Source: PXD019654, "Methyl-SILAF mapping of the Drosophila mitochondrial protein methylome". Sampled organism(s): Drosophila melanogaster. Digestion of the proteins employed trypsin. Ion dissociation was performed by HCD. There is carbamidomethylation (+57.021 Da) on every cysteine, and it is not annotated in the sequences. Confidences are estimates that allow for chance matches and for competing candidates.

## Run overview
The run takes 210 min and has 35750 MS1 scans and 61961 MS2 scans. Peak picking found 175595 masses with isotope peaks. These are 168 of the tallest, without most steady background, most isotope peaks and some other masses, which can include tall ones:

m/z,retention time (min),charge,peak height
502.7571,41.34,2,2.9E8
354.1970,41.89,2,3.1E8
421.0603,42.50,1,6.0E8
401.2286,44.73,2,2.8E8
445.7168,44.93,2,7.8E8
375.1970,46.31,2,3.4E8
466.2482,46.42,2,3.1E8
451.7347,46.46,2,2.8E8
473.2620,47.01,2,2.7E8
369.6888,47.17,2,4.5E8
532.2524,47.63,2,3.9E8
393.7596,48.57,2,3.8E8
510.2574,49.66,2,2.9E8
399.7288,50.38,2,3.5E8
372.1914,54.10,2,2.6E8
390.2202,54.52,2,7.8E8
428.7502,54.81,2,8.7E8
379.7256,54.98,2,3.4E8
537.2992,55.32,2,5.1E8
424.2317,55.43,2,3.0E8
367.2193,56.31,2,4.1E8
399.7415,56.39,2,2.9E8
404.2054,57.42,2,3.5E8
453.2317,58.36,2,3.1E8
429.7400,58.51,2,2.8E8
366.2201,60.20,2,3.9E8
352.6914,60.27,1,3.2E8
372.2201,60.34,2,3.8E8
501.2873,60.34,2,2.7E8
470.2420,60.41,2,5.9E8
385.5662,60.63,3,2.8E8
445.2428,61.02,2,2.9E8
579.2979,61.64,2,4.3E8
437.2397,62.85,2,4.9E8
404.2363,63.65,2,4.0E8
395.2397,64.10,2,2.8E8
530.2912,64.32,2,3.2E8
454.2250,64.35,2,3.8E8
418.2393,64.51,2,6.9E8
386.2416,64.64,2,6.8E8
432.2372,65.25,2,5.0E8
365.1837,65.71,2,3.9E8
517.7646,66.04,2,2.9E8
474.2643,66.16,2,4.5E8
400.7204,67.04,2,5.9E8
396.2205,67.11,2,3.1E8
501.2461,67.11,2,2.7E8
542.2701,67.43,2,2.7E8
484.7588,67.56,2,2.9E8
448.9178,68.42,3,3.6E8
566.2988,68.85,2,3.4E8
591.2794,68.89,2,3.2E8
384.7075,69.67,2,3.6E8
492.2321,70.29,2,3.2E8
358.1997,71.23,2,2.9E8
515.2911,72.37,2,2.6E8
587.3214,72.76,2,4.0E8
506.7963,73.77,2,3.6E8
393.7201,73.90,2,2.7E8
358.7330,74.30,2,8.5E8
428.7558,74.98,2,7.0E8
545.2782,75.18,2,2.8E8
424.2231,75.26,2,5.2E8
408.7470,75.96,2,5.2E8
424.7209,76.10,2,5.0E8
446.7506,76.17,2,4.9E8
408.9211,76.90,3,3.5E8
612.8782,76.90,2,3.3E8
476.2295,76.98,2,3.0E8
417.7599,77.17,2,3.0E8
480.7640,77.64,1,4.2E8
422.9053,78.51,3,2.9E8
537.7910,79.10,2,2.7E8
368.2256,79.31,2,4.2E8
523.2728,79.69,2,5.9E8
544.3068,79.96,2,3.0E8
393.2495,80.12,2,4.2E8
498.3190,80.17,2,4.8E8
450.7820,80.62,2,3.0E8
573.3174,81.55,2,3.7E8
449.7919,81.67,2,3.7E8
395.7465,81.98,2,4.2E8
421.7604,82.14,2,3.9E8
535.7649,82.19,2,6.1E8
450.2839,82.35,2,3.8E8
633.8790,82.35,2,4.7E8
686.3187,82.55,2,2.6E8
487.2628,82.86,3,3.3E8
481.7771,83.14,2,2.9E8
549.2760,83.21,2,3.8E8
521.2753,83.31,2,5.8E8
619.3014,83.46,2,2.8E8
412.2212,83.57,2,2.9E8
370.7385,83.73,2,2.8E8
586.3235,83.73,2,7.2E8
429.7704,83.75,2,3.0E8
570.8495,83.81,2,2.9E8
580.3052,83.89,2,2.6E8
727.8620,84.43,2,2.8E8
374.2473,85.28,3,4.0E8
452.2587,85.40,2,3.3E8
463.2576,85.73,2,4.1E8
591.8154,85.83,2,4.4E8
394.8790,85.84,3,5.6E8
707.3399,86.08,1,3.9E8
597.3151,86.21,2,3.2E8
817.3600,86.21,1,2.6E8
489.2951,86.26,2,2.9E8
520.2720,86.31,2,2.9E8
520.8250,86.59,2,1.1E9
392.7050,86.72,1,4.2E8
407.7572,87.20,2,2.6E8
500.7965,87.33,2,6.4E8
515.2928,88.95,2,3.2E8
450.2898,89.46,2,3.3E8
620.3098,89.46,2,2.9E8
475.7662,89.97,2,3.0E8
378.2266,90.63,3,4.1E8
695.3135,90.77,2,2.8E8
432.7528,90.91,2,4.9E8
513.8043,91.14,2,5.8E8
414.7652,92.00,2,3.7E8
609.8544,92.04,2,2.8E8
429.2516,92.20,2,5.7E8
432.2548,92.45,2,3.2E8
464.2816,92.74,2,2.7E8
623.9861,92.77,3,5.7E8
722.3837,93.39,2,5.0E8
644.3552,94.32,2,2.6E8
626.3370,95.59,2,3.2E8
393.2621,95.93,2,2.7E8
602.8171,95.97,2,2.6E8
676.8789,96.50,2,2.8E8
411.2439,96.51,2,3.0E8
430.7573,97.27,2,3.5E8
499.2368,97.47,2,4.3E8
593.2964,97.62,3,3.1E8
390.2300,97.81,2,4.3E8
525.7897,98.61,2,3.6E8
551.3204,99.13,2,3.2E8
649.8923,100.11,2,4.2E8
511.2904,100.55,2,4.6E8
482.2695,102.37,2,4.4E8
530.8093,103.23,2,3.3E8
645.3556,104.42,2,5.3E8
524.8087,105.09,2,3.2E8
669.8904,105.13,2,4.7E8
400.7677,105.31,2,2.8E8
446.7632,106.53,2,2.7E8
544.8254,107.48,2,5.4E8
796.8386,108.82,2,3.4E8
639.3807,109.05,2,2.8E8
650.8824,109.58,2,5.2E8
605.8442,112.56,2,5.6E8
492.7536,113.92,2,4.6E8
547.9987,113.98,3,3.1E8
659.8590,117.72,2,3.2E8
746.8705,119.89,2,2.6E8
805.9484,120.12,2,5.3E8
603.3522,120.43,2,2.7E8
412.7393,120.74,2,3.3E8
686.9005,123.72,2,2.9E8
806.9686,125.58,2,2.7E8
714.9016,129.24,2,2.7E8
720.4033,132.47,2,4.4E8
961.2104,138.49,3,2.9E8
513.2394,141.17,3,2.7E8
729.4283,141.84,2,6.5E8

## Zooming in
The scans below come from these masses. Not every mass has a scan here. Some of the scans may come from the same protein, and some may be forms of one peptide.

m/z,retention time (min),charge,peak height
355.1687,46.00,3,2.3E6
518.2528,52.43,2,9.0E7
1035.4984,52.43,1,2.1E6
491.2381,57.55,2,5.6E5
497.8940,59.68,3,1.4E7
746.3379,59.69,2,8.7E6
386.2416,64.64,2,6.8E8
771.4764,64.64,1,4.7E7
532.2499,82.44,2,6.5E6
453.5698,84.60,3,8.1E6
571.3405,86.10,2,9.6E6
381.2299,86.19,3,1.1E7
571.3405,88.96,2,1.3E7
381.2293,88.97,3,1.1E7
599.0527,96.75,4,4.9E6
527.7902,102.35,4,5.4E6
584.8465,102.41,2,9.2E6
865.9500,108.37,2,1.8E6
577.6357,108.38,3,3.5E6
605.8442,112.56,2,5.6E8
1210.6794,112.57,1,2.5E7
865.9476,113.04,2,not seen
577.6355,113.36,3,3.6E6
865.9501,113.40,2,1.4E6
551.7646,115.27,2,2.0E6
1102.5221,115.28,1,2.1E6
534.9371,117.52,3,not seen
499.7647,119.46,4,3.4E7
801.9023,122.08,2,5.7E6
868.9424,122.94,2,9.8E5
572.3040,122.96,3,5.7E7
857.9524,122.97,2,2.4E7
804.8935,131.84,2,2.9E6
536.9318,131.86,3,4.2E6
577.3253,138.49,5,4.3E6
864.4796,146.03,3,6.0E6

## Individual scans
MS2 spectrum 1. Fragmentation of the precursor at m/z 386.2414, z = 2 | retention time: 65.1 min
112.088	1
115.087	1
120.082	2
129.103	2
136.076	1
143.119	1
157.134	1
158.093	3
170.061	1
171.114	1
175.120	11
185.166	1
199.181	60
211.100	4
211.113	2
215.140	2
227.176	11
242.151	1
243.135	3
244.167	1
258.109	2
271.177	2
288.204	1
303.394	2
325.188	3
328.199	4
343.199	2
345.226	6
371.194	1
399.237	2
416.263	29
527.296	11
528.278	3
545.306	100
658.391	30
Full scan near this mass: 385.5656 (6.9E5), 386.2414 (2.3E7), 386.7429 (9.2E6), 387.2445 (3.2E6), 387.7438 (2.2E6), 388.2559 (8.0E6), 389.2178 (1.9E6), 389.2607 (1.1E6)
Peak assignments: 175.120 y1 +R, 288.204 y2 +L, 345.226 y3 +G, 416.263 y4 +A, 545.306 y5 +E, 658.391 y6 +I, 227.176 b2 +II, 158.093 y1-NH3, 271.177 y2-NH3, 328.199 y3-NH3, 399.237 y4-NH3, 527.296 y5-H2O, 528.278 y5-NH3, 199.181 a2, 143.119 internal-GL-CO, 171.114 internal-GL, 215.140 internal-IE-CO, 242.151 internal-AGL, 243.135 internal-IE, 258.109 internal-EAG, 371.194 internal-IEAG, 112.088 imm. R-NH3
Sequence: IIEAGLR
Assignment confidence: almost certain
Protein: Cytochrome c oxidase subunit 5A, mitochondrial (COX5A, Q94514)

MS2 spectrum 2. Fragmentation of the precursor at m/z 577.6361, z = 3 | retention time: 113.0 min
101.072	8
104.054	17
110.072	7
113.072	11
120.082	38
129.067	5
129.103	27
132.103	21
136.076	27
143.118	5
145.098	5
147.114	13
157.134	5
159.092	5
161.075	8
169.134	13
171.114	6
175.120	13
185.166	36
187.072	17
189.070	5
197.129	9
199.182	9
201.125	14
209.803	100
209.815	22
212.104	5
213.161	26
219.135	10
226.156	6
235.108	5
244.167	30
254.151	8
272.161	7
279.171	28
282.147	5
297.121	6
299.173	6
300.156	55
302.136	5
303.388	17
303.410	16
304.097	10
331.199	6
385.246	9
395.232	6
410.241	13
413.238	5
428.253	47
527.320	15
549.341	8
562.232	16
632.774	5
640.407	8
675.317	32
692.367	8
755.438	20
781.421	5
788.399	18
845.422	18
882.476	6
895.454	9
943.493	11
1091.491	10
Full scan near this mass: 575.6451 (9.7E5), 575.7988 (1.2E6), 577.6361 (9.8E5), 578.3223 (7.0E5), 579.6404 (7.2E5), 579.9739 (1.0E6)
Peak assignments: 147.114 y1 +K, 244.167 y2 +P, 331.199 y3 +S, 428.253 y4 +P, 527.320 y5 +V, 640.407 y6 +L, 755.438 y7 +D, 943.493 y9 +GM, 562.232 b5, 675.317 b6 +L, 788.399 b7 +L, 845.422 b8 +G, 1091.491 b10 +MD, 129.103 y1-H2O, 226.156 y2-H2O, 410.241 y4-H2O, 781.421 b8-CH4SO, 282.147 internal-PSP, 304.097 internal-GMD, 104.054 imm. M
Sequence: KGM[Oxidation]NDLLGMDLVPSPK
Assignment confidence: almost certain
Protein: Cytochrome c oxidase subunit 5A, mitochondrial (COX5A, Q94514)

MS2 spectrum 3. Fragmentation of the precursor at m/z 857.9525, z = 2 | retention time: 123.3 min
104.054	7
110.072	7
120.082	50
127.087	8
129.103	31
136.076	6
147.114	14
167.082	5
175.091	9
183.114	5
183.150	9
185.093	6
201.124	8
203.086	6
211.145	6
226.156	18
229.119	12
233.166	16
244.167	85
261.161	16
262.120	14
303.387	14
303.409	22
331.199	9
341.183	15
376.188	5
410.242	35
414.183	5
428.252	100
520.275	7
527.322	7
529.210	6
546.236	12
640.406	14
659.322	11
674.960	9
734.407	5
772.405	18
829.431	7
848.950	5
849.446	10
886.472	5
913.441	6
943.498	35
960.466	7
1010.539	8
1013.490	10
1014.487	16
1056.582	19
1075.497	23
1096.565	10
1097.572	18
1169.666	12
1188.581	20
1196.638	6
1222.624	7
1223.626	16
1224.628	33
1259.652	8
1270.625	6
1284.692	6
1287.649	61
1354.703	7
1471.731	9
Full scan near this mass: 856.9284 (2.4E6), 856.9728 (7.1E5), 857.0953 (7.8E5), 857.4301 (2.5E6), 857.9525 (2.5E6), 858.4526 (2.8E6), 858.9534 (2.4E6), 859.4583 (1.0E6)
Against scan 2, this peptide measures about 16.00 Da lighter. Shared peaks include that scan's y1, y2, y3, y4, y5, y6 and y9. Shifted by that mass: that scan's b5 to 546.236, b6 to 659.322, b7 to 772.405, b8 to 829.431, b10 to 1075.497.
Peak assignments: 147.114 y1 +K, 244.167 y2 +P, 331.199 y3 +S, 428.252 y4 +P, 527.322 y5 +V, 640.406 y6 +L, 886.472 y8 +MD, 943.498 y9 +G, 1056.582 y10 +L, 1169.666 y11 +L, 1284.692 y12 +D, 546.236 b5, 659.322 b6 +L, 772.405 b7 +L, 829.431 b8 +G, 960.466 b9 +M, 1075.497 b10 +D, 1188.581 b11 +L, 1287.649 b12 +V, 1471.731 b14 +PS, 129.103 y1-H2O, 226.156 y2-H2O, 410.242 y4-H2O, 414.183 b4-NH3, 529.210 b5-NH3, 1270.625 b12-NH3, 1259.652 a12, 848.950 precursor-H2O^2, 849.446 precursor-NH3^2, 167.082 internal-PS-H2O, 185.093 internal-PS, 201.124 internal-DL-CO, 229.119 internal-DL, 104.054 imm. M
Sequence: KGMNDLLGMDLVPSPK
Assignment confidence: almost certain
Protein: Cytochrome c oxidase subunit 5A, mitochondrial (COX5A, Q94514)

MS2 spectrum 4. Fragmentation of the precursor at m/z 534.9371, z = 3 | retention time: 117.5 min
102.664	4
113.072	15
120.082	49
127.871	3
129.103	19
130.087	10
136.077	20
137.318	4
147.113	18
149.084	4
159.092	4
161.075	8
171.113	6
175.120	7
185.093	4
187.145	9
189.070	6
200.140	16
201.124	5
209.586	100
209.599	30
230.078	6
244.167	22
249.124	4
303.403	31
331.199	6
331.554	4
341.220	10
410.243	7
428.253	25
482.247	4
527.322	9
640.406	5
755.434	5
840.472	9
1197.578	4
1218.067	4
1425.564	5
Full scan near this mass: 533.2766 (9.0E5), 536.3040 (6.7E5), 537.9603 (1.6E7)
Compared with scan 2, this peptide measures about 128.10 Da lighter. Shared peaks include scan 2's y1, y2, y3, y4, y5, y6 and y7.
Peak assignments: 147.113 y1 +K, 244.167 y2 +P, 331.199 y3 +S, 428.253 y4 +P, 527.322 y5 +V, 640.406 y6 +L, 755.434 y7 +D, 189.070 b2 +GM, 129.103 y1-H2O, 130.087 y1-NH3, 410.243 y4-H2O, 161.075 a2
Sequence: GMNDLLGM[Oxidation]DLVPSPK
Assignment confidence: highly likely
Close rivals: GM[Oxidation]NDLLGMDLVPSPK (less likely)
Protein: Cytochrome c oxidase subunit 5A, mitochondrial (COX5A, Q94514)

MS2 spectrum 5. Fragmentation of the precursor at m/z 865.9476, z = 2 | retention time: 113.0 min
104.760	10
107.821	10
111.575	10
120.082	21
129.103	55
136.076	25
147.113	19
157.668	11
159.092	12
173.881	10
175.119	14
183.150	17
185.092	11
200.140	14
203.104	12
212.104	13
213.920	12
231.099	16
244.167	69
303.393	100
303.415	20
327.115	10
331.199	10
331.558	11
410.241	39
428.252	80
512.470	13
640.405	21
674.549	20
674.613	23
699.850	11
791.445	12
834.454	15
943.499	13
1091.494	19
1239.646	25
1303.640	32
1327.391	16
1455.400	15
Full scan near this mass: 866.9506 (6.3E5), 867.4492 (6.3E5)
The same neutral mass as scan 2, in a different charge state and at about the same time. The peaks in common include scan 2's b10, y1, y2, y3, y4, y6 and y9.
Peak assignments: 147.113 y1 +K, 244.167 y2 +P, 331.199 y3 +S, 428.252 y4 +P, 640.405 y6 +LV, 943.499 y9 +GMD, 1091.494 b10, 1303.640 b12 +LV, 129.103 y1-H2O, 410.241 y4-H2O, 1239.646 b12-CH4SO
Sequence: KGM[Oxidation]NDLLGMDLVPSPK
Assignment confidence: highly likely
Protein: Cytochrome c oxidase subunit 5A, mitochondrial (COX5A, Q94514)

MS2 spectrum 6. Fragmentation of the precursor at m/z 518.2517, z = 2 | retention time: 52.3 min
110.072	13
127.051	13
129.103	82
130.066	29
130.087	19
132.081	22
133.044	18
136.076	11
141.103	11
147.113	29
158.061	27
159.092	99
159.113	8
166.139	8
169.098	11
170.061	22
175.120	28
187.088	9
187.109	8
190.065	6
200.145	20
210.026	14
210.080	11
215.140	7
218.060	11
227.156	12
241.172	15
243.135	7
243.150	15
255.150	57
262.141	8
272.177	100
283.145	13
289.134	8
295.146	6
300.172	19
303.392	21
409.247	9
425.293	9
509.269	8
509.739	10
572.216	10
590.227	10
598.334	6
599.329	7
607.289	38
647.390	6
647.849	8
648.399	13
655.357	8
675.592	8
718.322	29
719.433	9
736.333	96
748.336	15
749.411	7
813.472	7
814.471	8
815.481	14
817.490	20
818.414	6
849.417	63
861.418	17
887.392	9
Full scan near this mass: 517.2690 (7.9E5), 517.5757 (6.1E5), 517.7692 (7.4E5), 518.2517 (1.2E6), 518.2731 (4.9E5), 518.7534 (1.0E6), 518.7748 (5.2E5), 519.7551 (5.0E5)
Peak assignments: 147.113 y1 +K, 262.141 y2 +D, 607.289 y5 +GCK, 736.333 y6 +E, 849.417 y7 +L, 300.172 b2 +WL, 129.103 y1-H2O, 130.087 y1-NH3, 295.146 y5-H2O^2, 718.322 y6-H2O, 272.177 a2, 509.739 precursor-NH3^2, 190.065 internal-GC-CO, 215.140 internal-LE-CO, 218.060 internal-GC, 243.135 internal-LE, 289.134 internal-CK, 133.044 imm. C(cam), 159.092 imm. W
Sequence: WLEGCKDK
Assignment confidence: almost certain
Protein: Cytochrome c oxidase subunit 5A, mitochondrial (COX5A, Q94514)

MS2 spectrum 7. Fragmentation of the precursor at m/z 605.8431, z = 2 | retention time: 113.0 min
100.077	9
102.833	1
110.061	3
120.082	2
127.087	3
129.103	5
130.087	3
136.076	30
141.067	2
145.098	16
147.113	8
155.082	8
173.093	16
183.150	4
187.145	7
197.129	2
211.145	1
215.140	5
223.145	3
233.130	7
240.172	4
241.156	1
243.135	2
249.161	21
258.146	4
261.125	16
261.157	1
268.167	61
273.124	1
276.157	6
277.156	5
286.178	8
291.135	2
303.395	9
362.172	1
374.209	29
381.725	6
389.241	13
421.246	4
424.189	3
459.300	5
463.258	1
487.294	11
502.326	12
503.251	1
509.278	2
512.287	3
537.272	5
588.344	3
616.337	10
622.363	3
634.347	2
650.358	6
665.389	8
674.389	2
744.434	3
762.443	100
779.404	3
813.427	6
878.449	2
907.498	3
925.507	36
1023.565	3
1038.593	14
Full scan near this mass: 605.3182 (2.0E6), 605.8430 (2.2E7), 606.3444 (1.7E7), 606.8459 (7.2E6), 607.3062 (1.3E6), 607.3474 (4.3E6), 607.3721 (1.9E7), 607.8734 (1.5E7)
Peak assignments: 147.113 y1 +K, 276.157 y2 +E, 389.241 y3 +L, 502.326 y4 +L, 665.389 y5 +Y, 762.443 y6 +P, 381.725 y6^2, 925.507 y7 +Y, 463.258 y7^2, 1038.593 y8 +L, 173.093 b2 +AT, 286.178 b3 +L, 129.103 y1-H2O, 130.087 y1-NH3, 258.146 y2-H2O, 744.434 y6-H2O, 907.498 y7-H2O, 155.082 b2-H2O, 268.167 b3-H2O, 145.098 a2, 187.145 internal-TL-CO, 197.129 internal-TL-H2O, 215.140 internal-TL, 233.130 internal-YP-CO, 243.135 internal-LE, 249.161 internal-LY-CO, 261.125 internal-YP, 277.156 internal-LY, 374.209 internal-LYP, 424.189 internal-YPY, 487.294 internal-PYLL, 537.272 internal-LYPY, 616.337 internal-PYLLE, 136.076 imm. Y
Sequence: ATLYPYLLEK
Assignment confidence: almost certain
Protein: Cytochrome c oxidase subunit 5A, mitochondrial (COX5A, Q94514)

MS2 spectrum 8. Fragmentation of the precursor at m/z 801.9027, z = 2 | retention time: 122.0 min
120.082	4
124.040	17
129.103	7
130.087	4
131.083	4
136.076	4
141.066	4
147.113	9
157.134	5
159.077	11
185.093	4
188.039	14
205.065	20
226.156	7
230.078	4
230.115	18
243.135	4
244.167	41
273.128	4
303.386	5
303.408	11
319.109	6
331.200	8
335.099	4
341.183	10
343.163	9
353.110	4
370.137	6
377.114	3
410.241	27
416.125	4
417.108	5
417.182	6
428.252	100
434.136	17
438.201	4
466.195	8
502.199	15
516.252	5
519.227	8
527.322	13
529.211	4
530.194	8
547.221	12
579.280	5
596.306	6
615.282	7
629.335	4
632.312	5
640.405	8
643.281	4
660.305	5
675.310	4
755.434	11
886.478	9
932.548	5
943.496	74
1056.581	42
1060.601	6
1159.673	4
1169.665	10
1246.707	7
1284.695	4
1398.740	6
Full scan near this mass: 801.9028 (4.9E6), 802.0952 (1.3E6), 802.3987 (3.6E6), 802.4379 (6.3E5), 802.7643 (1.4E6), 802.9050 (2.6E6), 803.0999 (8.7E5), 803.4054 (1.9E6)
Same neutral mass as scan 4, at another charge, but 5 min later. A modification may sit on another residue here, which would move the fragments between the two sites. Shared peaks include that scan's y1, y2, y3, y4, y5, y6 and y7.
Peak assignments: 147.113 y1 +K, 244.167 y2 +P, 331.200 y3 +S, 428.252 y4 +P, 527.322 y5 +V, 640.405 y6 +L, 755.434 y7 +D, 886.478 y8 +M, 943.496 y9 +G, 1056.581 y10 +L, 1169.665 y11 +L, 1284.695 y12 +D, 1398.740 y13 +N, 205.065 b2 +GM[Oxidation], 319.109 b3 +N, 434.136 b4 +D, 547.221 b5 +L, 660.305 b6 +L, 129.103 y1-H2O, 130.087 y1-NH3, 226.156 y2-H2O, 410.241 y4-H2O, 141.066 b2-CH4SO, 370.137 b4-CH4SO, 416.125 b4-H2O, 417.108 b4-NH3, 529.211 b5-H2O, 530.194 b5-NH3, 596.306 b6-CH4SO, 643.281 b6-NH3, 519.227 a5, 632.312 a6, 185.093 internal-PS, 230.078 internal-ND, 343.163 internal-NDL, 377.114 internal-M[Oxidation]ND, 417.182 internal-LGMD
Sequence: GM[Oxidation]NDLLGMDLVPSPK
Assignment confidence: almost certain
Protein: Cytochrome c oxidase subunit 5A, mitochondrial (COX5A, Q94514)

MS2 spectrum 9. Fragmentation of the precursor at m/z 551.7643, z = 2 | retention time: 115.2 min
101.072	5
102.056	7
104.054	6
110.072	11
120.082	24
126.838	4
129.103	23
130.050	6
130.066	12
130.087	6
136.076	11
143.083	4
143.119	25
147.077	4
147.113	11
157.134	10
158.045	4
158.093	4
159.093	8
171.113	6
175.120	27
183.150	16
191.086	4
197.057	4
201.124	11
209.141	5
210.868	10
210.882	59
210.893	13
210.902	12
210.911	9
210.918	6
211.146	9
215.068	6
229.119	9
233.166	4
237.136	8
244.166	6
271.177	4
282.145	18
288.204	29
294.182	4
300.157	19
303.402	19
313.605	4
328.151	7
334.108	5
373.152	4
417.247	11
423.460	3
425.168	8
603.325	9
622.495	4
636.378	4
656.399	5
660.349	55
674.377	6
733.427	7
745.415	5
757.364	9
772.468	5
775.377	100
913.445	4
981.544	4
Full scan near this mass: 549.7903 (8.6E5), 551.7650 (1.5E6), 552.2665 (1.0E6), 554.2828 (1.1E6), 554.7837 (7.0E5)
Peak assignments: 175.120 y1 +R, 288.204 y2 +I, 417.247 y3 +E, 603.325 y4 +W, 660.349 y5 +G, 775.377 y6 +D, 158.045 b1 +[Formyl]-E, 215.068 b2 +G, 328.151 b3 +I, 158.093 y1-NH3, 271.177 y2-NH3, 757.364 y6-H2O, 197.057 b2-H2O, 425.168 b4-H2O, 130.050 a1, 300.157 a3, 143.119 internal-GI-CO, 171.113 internal-GI, 201.124 internal-ID-CO, 229.119 internal-ID, 373.152 internal-GWE, 102.056 imm. E, 159.093 imm. W
Sequence: [Formyl]-EGIDGWEIR
Assignment confidence: highly likely
Protein: Cytochrome c oxidase subunit 5A, mitochondrial (COX5A, Q94514)

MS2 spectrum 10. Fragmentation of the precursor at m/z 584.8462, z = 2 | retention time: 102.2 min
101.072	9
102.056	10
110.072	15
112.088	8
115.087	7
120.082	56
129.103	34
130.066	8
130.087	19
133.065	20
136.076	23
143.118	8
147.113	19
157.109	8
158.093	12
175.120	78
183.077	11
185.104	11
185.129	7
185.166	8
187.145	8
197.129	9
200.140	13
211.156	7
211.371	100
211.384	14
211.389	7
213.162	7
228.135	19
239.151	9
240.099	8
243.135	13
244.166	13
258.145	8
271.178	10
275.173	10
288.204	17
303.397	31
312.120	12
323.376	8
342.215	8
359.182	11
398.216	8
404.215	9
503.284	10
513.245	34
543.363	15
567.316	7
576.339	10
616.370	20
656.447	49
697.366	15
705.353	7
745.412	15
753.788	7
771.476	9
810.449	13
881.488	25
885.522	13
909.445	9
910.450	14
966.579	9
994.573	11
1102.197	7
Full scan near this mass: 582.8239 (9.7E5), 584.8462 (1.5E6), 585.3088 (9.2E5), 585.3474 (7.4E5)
Peak assignments: 175.120 y1 +R, 288.204 y2 +I, 543.363 y5 +ALA, 656.447 y6 +I, 771.476 y7 +D, 885.522 y8 +N, 185.104 b1 +[Formyl]-R, 398.216 b3 +VN, 513.245 b4 +D, 697.366 b6 +IA, 810.449 b7 +L, 881.488 b8 +A, 994.573 b9 +I, 158.093 y1-NH3, 271.178 y2-NH3, 342.215 y3-NH3, 966.579 y9-H2O, 157.109 a1, 576.339 precursor-NH3^2, 112.088 imm. R-NH3
Sequence: [Formyl]-RVNDIALAIR
Assignment confidence: highly likely
Protein: Cytochrome c oxidase subunit 5A, mitochondrial (COX5A, Q94514)

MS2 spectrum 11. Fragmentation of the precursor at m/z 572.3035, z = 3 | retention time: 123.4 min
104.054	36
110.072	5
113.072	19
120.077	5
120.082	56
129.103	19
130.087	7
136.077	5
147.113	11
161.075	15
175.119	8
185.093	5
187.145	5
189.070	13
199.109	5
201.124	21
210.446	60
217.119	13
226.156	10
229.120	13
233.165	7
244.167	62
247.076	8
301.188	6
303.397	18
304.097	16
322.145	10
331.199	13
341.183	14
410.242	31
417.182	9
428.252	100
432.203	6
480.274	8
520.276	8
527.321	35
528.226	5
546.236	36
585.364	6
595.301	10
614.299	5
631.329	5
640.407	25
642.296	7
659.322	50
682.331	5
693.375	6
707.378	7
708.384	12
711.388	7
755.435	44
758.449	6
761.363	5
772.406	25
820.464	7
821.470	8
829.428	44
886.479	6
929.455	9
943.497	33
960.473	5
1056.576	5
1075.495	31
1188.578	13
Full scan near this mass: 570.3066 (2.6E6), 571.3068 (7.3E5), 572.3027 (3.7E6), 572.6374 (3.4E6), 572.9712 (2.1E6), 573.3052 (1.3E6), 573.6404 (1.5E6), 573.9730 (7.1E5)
Same neutral mass as scan 3, at another charge and at about the same time. Recurring here: scan 3's y2, y3, y4, y5, y6, y8, y9 and y10.
Peak assignments: 147.113 y1 +K, 244.167 y2 +P, 331.199 y3 +S, 428.252 y4 +P, 527.321 y5 +V, 640.407 y6 +L, 755.435 y7 +D, 886.479 y8 +M, 943.497 y9 +G, 1056.576 y10 +L, 546.236 b5, 659.322 b6 +L, 772.406 b7 +L, 829.428 b8 +G, 960.473 b9 +M, 1075.495 b10 +D, 1188.578 b11 +L, 129.103 y1-H2O, 130.087 y1-NH3, 226.156 y2-H2O, 410.242 y4-H2O, 520.276 y10-NH3^2, 528.226 b5-H2O, 642.296 b6-NH3, 631.329 a6, 161.075 internal-GM-CO, 185.093 internal-PS, 189.070 internal-GM, 201.124 internal-DL-CO, 229.120 internal-DL, 247.076 internal-MD, 304.097 internal-GMD, 417.182 internal-LGMD, 104.054 imm. M
Sequence: KGMNDLLGMDLVPSPK
Assignment confidence: almost certain
Protein: Cytochrome c oxidase subunit 5A, mitochondrial (COX5A, Q94514)

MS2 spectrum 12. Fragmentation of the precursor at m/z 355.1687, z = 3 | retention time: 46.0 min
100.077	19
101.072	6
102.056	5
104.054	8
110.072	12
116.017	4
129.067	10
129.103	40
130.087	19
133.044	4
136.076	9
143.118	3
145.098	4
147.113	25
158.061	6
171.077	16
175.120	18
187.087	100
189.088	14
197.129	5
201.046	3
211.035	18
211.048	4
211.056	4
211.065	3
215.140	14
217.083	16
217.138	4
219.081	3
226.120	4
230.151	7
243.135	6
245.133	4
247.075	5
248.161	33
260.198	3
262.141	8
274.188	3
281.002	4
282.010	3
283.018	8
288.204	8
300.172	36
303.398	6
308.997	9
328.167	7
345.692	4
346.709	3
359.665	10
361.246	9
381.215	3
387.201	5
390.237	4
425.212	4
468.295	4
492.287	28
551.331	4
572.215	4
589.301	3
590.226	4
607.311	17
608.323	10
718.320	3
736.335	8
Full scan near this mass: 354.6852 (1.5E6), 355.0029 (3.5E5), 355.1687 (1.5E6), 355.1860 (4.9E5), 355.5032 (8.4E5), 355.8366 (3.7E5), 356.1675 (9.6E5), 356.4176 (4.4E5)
Relative to scan 6, this peptide measures about 28.00 Da heavier. Shared peaks include scan 6's y1, y2 and y6. Shifted by that mass: that scan's b2 to 328.167.
Peak assignments: 147.113 y1 +K, 262.141 y2 +D, 390.237 y3 +K, 736.335 y6 +EGC, 425.212 y7^2 +L, 328.167 b2 +[Formyl]-WL, 129.103 y1-H2O, 130.087 y1-NH3, 718.320 y6-H2O, 359.665 y6-H2O^2, 187.087 a1, 300.172 a2, 102.056 imm. E, 133.044 imm. C(cam)
Sequence: [Formyl]-WLEGCKDK
Assignment confidence: highly likely
Protein: Cytochrome c oxidase subunit 5A, mitochondrial (COX5A, Q94514)

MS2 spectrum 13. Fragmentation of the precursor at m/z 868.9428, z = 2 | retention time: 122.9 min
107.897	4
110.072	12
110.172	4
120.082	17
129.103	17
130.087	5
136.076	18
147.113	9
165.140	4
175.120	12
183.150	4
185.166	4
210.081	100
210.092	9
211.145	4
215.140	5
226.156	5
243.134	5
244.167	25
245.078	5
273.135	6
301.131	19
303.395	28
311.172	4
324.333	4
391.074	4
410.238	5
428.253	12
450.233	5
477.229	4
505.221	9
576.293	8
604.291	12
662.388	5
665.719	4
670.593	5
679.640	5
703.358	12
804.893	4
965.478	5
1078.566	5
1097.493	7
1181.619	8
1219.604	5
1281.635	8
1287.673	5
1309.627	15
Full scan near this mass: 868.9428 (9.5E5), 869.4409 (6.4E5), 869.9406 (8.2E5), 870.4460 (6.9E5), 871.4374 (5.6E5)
Peak assignments: 147.113 y1 +K, 244.167 y2 +P, 428.253 y4 +PS, 965.478 y9, 1078.566 y10 +L, 804.893 y15^2, 1309.627 b12, 129.103 y1-H2O, 130.087 y1-NH3, 226.156 y2-H2O, 410.238 y4-H2O, 1281.635 a12
Sequence: KGMNDLLGMDLVPSPK and a sodium ion in place of a proton (+21.982 Da), position not fixed by the fragments
Assignment confidence: about even
Protein: Cytochrome c oxidase subunit 5A, mitochondrial (COX5A, Q94514), if the peptide is right

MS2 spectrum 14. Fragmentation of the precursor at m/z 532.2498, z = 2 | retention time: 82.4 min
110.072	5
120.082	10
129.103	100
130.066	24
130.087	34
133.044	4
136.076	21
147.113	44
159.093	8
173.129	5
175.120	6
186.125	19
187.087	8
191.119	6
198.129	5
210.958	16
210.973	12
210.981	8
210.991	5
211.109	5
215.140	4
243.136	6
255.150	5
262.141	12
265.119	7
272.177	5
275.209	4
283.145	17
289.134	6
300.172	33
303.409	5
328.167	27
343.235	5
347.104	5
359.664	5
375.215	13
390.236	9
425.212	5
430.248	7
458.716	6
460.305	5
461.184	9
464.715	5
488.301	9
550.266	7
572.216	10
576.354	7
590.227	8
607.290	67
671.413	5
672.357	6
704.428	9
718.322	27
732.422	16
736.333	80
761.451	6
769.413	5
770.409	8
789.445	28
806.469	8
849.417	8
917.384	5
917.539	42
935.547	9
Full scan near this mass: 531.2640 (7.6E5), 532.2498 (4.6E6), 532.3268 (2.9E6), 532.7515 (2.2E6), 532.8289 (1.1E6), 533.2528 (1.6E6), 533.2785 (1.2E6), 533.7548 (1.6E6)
The same neutral mass as scan 12, in a different charge state, but 36 min later. The peaks in common include scan 12's b2, y1, y2, y3, y6 and y7^2.
Peak assignments: 147.113 y1 +K, 262.141 y2 +D, 390.236 y3 +K, 550.266 y4 +C, 607.290 y5 +G, 736.333 y6 +E, 849.417 y7 +L, 425.212 y7^2, 328.167 b2 +[Formyl]-WL, 917.384 b7, 129.103 y1-H2O, 130.087 y1-NH3, 718.322 y6-H2O, 359.664 y6-H2O^2, 187.087 a1, 300.172 a2, 215.140 internal-LE-CO, 243.136 internal-LE, 289.134 internal-CK, 347.104 internal-EGC, 461.184 internal-GCKD, 133.044 imm. C(cam), 159.093 imm. W
Sequence: [Formyl]-WLEGCKDK
Assignment confidence: highly likely
Protein: Cytochrome c oxidase subunit 5A, mitochondrial (COX5A, Q94514)

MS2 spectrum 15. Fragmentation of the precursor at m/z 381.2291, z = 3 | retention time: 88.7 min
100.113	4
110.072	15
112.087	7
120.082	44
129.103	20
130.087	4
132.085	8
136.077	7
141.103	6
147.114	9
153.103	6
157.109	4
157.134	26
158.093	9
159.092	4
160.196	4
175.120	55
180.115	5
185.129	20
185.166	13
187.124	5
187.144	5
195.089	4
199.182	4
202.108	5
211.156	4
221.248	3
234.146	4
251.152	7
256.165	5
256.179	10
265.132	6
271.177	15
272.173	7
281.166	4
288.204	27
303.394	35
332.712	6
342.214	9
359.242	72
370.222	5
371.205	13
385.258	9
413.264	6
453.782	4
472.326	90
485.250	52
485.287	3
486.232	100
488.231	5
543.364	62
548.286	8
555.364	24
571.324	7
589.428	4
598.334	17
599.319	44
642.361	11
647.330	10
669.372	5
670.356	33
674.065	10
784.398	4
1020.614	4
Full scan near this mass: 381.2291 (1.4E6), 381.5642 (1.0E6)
Compared with scan 10, the neutral mass is about 27.01 Da lighter. The peaks in common include that scan's y1, y2 and y5. Moved by the same mass: that scan's b3 to 371.205, b4 to 486.232, b6 to 670.356.
Peak assignments: 175.120 y1 +R, 288.204 y2 +I, 359.242 y3 +A, 472.326 y4 +L, 543.364 y5 +A, 256.179 b2 +RV, 371.205 b3 +N[Deamidated], 486.232 b4 +D, 599.319 b5 +I, 670.356 b6 +A, 157.109 y1-H2O, 158.093 y1-NH3, 271.177 y2-NH3, 342.214 y3-NH3, 571.324 a5, 642.361 a6, 157.134 internal-IA-CO, 185.129 internal-IA, 256.165 internal-ALA, 112.087 imm. R-NH3
Sequence: RVN[Deamidated]DIALAIR
Assignment confidence: almost certain
Protein: Cytochrome c oxidase subunit 5A, mitochondrial (COX5A, Q94514)

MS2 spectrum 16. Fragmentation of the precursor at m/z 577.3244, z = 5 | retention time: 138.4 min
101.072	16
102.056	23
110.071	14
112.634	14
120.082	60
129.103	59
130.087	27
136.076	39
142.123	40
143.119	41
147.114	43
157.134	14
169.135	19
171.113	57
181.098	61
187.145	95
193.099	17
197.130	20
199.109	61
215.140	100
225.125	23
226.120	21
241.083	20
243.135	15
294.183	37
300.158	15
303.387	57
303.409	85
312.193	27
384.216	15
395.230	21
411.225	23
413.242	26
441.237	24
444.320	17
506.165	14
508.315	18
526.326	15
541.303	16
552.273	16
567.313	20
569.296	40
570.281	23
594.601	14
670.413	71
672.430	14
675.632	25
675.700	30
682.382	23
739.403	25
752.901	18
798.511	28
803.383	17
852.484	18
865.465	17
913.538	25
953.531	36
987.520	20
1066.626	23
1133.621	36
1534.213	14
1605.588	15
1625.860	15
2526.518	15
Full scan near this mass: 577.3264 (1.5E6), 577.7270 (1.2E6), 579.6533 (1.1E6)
Peak assignments: 147.114 y1 +K, 444.320 y4 +LAL, 670.413 y6 +PE, 798.511 y7 +K, 913.538 y8 +D, 1133.621 y10 +GY, 567.313 y10^2, 752.901 y13^2 +EEL, 215.140 b2 +IT, 312.193 b3 +P, 413.242 b4 +T, 526.326 b5 +L, 953.531 b9, 1066.626 b10 +I, 129.103 y1-H2O, 130.087 y1-NH3, 197.130 b2-H2O, 294.183 b3-H2O, 395.230 b4-H2O, 508.315 b5-H2O, 187.145 a2, 300.158 internal-TPT, 411.225 internal-PELA, 441.237 internal-PTIE, 569.296 internal-PTLQE, 570.281 internal-PTIEE, 682.382 internal-PTLQEL, 101.072 imm. Q, 102.056 imm. E, 136.076 imm. Y
Sequence: ITPTLQELGIPTIEELGYDKPELALK at M+1
Assignment confidence: almost certain
Protein: Cytochrome c oxidase subunit 5A, mitochondrial (COX5A, Q94514)

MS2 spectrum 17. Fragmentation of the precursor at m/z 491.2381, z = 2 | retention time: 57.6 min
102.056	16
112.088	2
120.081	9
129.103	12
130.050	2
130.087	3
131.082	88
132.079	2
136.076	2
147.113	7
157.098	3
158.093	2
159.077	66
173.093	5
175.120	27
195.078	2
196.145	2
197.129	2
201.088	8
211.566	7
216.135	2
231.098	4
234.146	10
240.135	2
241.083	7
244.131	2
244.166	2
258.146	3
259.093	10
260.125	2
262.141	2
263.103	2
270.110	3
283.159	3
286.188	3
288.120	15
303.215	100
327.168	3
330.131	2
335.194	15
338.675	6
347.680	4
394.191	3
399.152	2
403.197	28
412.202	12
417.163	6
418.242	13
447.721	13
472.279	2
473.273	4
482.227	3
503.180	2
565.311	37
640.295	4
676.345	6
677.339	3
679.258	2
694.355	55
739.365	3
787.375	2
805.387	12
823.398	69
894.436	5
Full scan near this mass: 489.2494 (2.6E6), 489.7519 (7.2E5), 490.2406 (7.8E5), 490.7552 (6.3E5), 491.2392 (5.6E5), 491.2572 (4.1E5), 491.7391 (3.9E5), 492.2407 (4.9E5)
Peak assignments: 175.120 y1 +R, 303.215 y2 +K, 418.242 y3 +D, 565.311 y4 +F, 283.159 y4^2, 694.355 y5 +E, 347.680 y5^2, 823.398 y6 +E, 412.202 y6^2, 894.436 y7 +A, 447.721 y7^2, 159.077 b2 +SA, 288.120 b3 +E, 417.163 b4 +E, 679.258 b6 +FD, 158.093 y1-NH3, 286.188 y2-NH3, 676.345 y5-H2O, 338.675 y5-H2O^2, 805.387 y6-H2O, 403.197 y6-H2O^2, 270.110 b3-H2O, 399.152 b4-H2O, 131.082 a2, 260.125 a3, 482.227 precursor-H2O^2, 173.093 internal-AE-CO, 201.088 internal-AE, 216.135 internal-DK-CO, 231.098 internal-EE-CO, 241.083 internal-EE-H2O, 244.131 internal-DK, 259.093 internal-EE, 263.103 internal-FD, 330.131 internal-AEE, 102.056 imm. E, 112.088 imm. R-NH3, 120.081 imm. F
Sequence: SAEEFDKR
Assignment confidence: almost certain
Protein: Cytochrome c oxidase subunit 5A, mitochondrial (COX5A, Q94514)

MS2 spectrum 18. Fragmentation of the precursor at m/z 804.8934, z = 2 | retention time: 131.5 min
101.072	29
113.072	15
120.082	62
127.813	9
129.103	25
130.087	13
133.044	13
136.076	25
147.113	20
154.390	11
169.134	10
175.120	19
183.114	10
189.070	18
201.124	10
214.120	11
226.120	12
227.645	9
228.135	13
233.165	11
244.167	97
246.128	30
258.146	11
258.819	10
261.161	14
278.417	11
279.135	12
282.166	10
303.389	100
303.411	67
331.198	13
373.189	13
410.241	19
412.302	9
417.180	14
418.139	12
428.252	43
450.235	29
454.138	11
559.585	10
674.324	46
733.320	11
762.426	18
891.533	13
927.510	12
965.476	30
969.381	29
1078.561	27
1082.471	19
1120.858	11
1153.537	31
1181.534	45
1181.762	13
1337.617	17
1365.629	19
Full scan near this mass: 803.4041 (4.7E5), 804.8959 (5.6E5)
Relative to scan 8, this peptide measures about 5.98 Da heavier. Shared peaks include that scan's y1, y2, y3 and y4.
Peak assignments: 147.113 y1 +K, 244.167 y2 +P, 331.198 y3 +S, 428.252 y4 +P, 965.476 y9, 1078.561 y10 +L, 189.070 b2 +GM, 418.139 b4 +ND, 969.381 b9, 1082.471 b10 +L, 1181.534 b11 +V, 1365.629 b13 +PS, 129.103 y1-H2O, 130.087 y1-NH3, 410.241 y4-H2O, 1153.537 a11, 1337.617 a13
Sequence: GMNDLLGMDLVPSPK plus a sodium ion in place of a proton (+21.982 Da), site not determined
Assignment confidence: highly likely
Protein: Cytochrome c oxidase subunit 5A, mitochondrial (COX5A, Q94514)

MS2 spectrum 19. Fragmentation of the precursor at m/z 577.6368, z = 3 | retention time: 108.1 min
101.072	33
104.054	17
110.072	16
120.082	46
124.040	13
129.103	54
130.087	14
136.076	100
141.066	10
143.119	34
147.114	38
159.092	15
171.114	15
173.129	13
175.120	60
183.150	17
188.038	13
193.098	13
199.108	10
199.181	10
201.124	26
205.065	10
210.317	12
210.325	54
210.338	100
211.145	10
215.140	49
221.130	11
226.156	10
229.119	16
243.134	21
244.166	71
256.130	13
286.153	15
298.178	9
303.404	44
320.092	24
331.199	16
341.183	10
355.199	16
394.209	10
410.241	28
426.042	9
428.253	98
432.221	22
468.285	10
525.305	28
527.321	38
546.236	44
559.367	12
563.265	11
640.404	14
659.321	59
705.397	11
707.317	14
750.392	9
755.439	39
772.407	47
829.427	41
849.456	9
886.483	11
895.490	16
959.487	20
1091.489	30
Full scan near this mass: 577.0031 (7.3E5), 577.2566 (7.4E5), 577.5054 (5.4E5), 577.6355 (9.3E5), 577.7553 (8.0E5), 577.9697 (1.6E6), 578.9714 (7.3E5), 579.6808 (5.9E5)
Same precursor as scan 2, but 5 min earlier. A modification may sit on another residue here, which would move the fragments between the two sites. Recurring here: scan 2's b10, y1, y2, y3, y4, y5, y6 and y7.
Peak assignments: 147.114 y1 +K, 244.166 y2 +P, 331.199 y3 +S, 428.253 y4 +P, 527.321 y5 +V, 640.404 y6 +L, 755.439 y7 +D, 959.487 y9 +GM[Oxidation], 546.236 b5, 659.321 b6 +L, 772.407 b7 +L, 829.427 b8 +G, 1091.489 b10 +M[Oxidation]D, 129.103 y1-H2O, 130.087 y1-NH3, 226.156 y2-H2O, 410.241 y4-H2O, 895.490 y9-CH4SO, 320.092 internal-GM[Oxidation]D, 104.054 imm. M
Sequence: KGMNDLLGM[Oxidation]DLVPSPK
Assignment confidence: almost certain
Protein: Cytochrome c oxidase subunit 5A, mitochondrial (COX5A, Q94514)

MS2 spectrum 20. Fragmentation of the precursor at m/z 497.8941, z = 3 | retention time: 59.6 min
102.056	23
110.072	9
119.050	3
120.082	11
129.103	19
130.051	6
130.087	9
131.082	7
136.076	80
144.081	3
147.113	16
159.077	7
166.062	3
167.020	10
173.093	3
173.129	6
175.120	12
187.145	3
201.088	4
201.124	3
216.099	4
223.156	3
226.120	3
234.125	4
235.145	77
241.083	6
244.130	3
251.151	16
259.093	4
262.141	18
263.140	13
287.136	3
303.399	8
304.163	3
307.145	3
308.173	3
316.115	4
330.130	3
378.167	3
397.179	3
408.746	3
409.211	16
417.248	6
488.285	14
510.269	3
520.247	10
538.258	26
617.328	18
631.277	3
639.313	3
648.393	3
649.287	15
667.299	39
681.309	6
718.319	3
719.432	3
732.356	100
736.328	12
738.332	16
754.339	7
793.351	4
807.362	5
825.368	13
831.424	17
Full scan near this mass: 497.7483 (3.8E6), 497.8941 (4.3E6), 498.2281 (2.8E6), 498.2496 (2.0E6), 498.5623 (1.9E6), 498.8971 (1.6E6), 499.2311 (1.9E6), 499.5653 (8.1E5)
Peak assignments: 147.113 y1 +K, 262.141 y2 +D, 738.332 y6, 251.151 b2 +LH, 308.173 b3 +G, 538.258 b5 +TE, 667.299 b6 +E, 754.339 b7 +S, 825.368 b8 +A, 129.103 y1-H2O, 130.087 y1-NH3, 244.130 y2-H2O, 520.247 b5-H2O, 649.287 b6-H2O, 736.328 b7-H2O, 807.362 b8-H2O, 223.156 a2, 510.269 a5, 639.313 a6, 330.130 internal-AEE, 102.056 imm. E, 110.072 imm. H, 120.082 imm. F
Sequence: LHGTEESAEEFDK
Assignment confidence: almost certain
Protein: Cytochrome c oxidase subunit 5A, mitochondrial (COX5A, Q94514)

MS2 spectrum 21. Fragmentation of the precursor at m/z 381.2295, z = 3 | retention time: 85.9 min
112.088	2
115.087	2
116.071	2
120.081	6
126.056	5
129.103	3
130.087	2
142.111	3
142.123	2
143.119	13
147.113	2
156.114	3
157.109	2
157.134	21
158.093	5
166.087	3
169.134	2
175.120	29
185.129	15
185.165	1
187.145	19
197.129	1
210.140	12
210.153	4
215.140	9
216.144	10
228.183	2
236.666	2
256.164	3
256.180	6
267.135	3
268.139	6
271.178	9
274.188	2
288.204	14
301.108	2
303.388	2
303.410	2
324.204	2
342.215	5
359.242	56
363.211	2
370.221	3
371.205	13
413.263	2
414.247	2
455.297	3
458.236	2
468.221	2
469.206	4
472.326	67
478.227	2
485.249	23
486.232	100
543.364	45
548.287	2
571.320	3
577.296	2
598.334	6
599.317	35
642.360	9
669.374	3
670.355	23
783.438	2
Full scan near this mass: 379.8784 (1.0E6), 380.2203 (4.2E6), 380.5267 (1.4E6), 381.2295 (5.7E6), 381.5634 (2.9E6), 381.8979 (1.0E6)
The same precursor as scan 15, but 3 min earlier. Recurring here: scan 15's b4, b5, b6, y1, y2, y3, y4 and y5.
Peak assignments: 175.120 y1 +R, 288.204 y2 +I, 359.242 y3 +A, 472.326 y4 +L, 236.666 y4^2, 543.364 y5 +A, 256.180 b2 +RV, 371.205 b3 +N[Deamidated], 486.232 b4 +D, 599.317 b5 +I, 670.355 b6 +A, 783.438 b7 +L, 157.109 y1-H2O, 158.093 y1-NH3, 271.178 y2-NH3, 342.215 y3-NH3, 455.297 y4-NH3, 468.221 b4-H2O, 469.206 b4-NH3, 228.183 a2, 458.236 a4, 571.320 a5, 642.360 a6, 157.134 internal-IA-CO, 185.129 internal-IA, 112.088 imm. R-NH3
Sequence: RVN[Deamidated]DIALAIR
Assignment confidence: almost certain
Protein: Cytochrome c oxidase subunit 5A, mitochondrial (COX5A, Q94514)

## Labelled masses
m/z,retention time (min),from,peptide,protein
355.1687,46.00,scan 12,[Formyl]-WLEGCKDK,COX5A
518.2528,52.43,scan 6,WLEGCKDK,COX5A
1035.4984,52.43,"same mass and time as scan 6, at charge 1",WLEGCKDK,COX5A
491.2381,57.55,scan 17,SAEEFDKR,COX5A
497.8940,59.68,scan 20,LHGTEESAEEFDK,COX5A
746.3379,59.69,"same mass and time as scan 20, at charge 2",LHGTEESAEEFDK,COX5A
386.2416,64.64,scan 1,IIEAGLR,COX5A
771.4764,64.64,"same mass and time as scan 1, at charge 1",IIEAGLR,COX5A
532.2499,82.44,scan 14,[Formyl]-WLEGCKDK,COX5A
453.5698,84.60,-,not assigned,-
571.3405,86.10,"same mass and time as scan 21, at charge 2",RVN[Deamidated]DIALAIR,COX5A
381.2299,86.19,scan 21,RVN[Deamidated]DIALAIR,COX5A
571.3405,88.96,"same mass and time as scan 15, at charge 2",RVN[Deamidated]DIALAIR,COX5A
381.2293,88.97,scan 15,RVN[Deamidated]DIALAIR,COX5A
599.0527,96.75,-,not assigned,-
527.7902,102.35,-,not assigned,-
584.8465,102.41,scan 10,[Formyl]-RVNDIALAIR,COX5A
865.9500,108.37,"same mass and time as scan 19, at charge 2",KGMNDLLGM[Oxidation]DLVPSPK,COX5A
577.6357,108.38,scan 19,KGMNDLLGM[Oxidation]DLVPSPK,COX5A
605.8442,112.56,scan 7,ATLYPYLLEK,COX5A
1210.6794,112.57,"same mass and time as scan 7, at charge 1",ATLYPYLLEK,COX5A
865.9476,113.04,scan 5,KGM[Oxidation]NDLLGMDLVPSPK,COX5A
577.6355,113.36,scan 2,KGM[Oxidation]NDLLGMDLVPSPK,COX5A
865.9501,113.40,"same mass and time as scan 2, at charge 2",KGM[Oxidation]NDLLGMDLVPSPK,COX5A
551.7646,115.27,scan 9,[Formyl]-EGIDGWEIR,COX5A
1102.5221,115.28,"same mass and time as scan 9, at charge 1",[Formyl]-EGIDGWEIR,COX5A
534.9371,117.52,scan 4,GMNDLLGM[Oxidation]DLVPSPK (site uncertain),COX5A
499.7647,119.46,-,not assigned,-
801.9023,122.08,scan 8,GM[Oxidation]NDLLGMDLVPSPK,COX5A
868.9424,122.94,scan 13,"KGMNDLLGMDLVPSPK and a sodium ion in place of a proton (+21.982 Da), position not fixed by the fragments (only a guess)","COX5A, if the peptide is right"
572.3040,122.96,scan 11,KGMNDLLGMDLVPSPK,COX5A
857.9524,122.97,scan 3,KGMNDLLGMDLVPSPK,COX5A
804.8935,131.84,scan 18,"GMNDLLGMDLVPSPK plus a sodium ion in place of a proton (+21.982 Da), site not determined",COX5A
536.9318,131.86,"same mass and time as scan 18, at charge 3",GMNDLLGMDLVPSPK with a sodium ion in place of a proton (+21.982 Da); the site is not settled,COX5A
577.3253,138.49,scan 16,ITPTLQELGIPTIEELGYDKPELALK at M+1,COX5A
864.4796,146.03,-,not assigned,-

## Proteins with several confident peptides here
- Scans 1, 2, 3, 4, 5, 6, 7, 8, 9, 10, 11, 12, 14, 15, 16, 17, 18, 19, 20 and 21: 10 peptides of Cytochrome c oxidase subunit 5A, mitochondrial (COX5A, Q94514). These scans cover residues 30-43, 51-82, 86-103 and 109-144 of its 149 residues. Scan 13 may belong here too.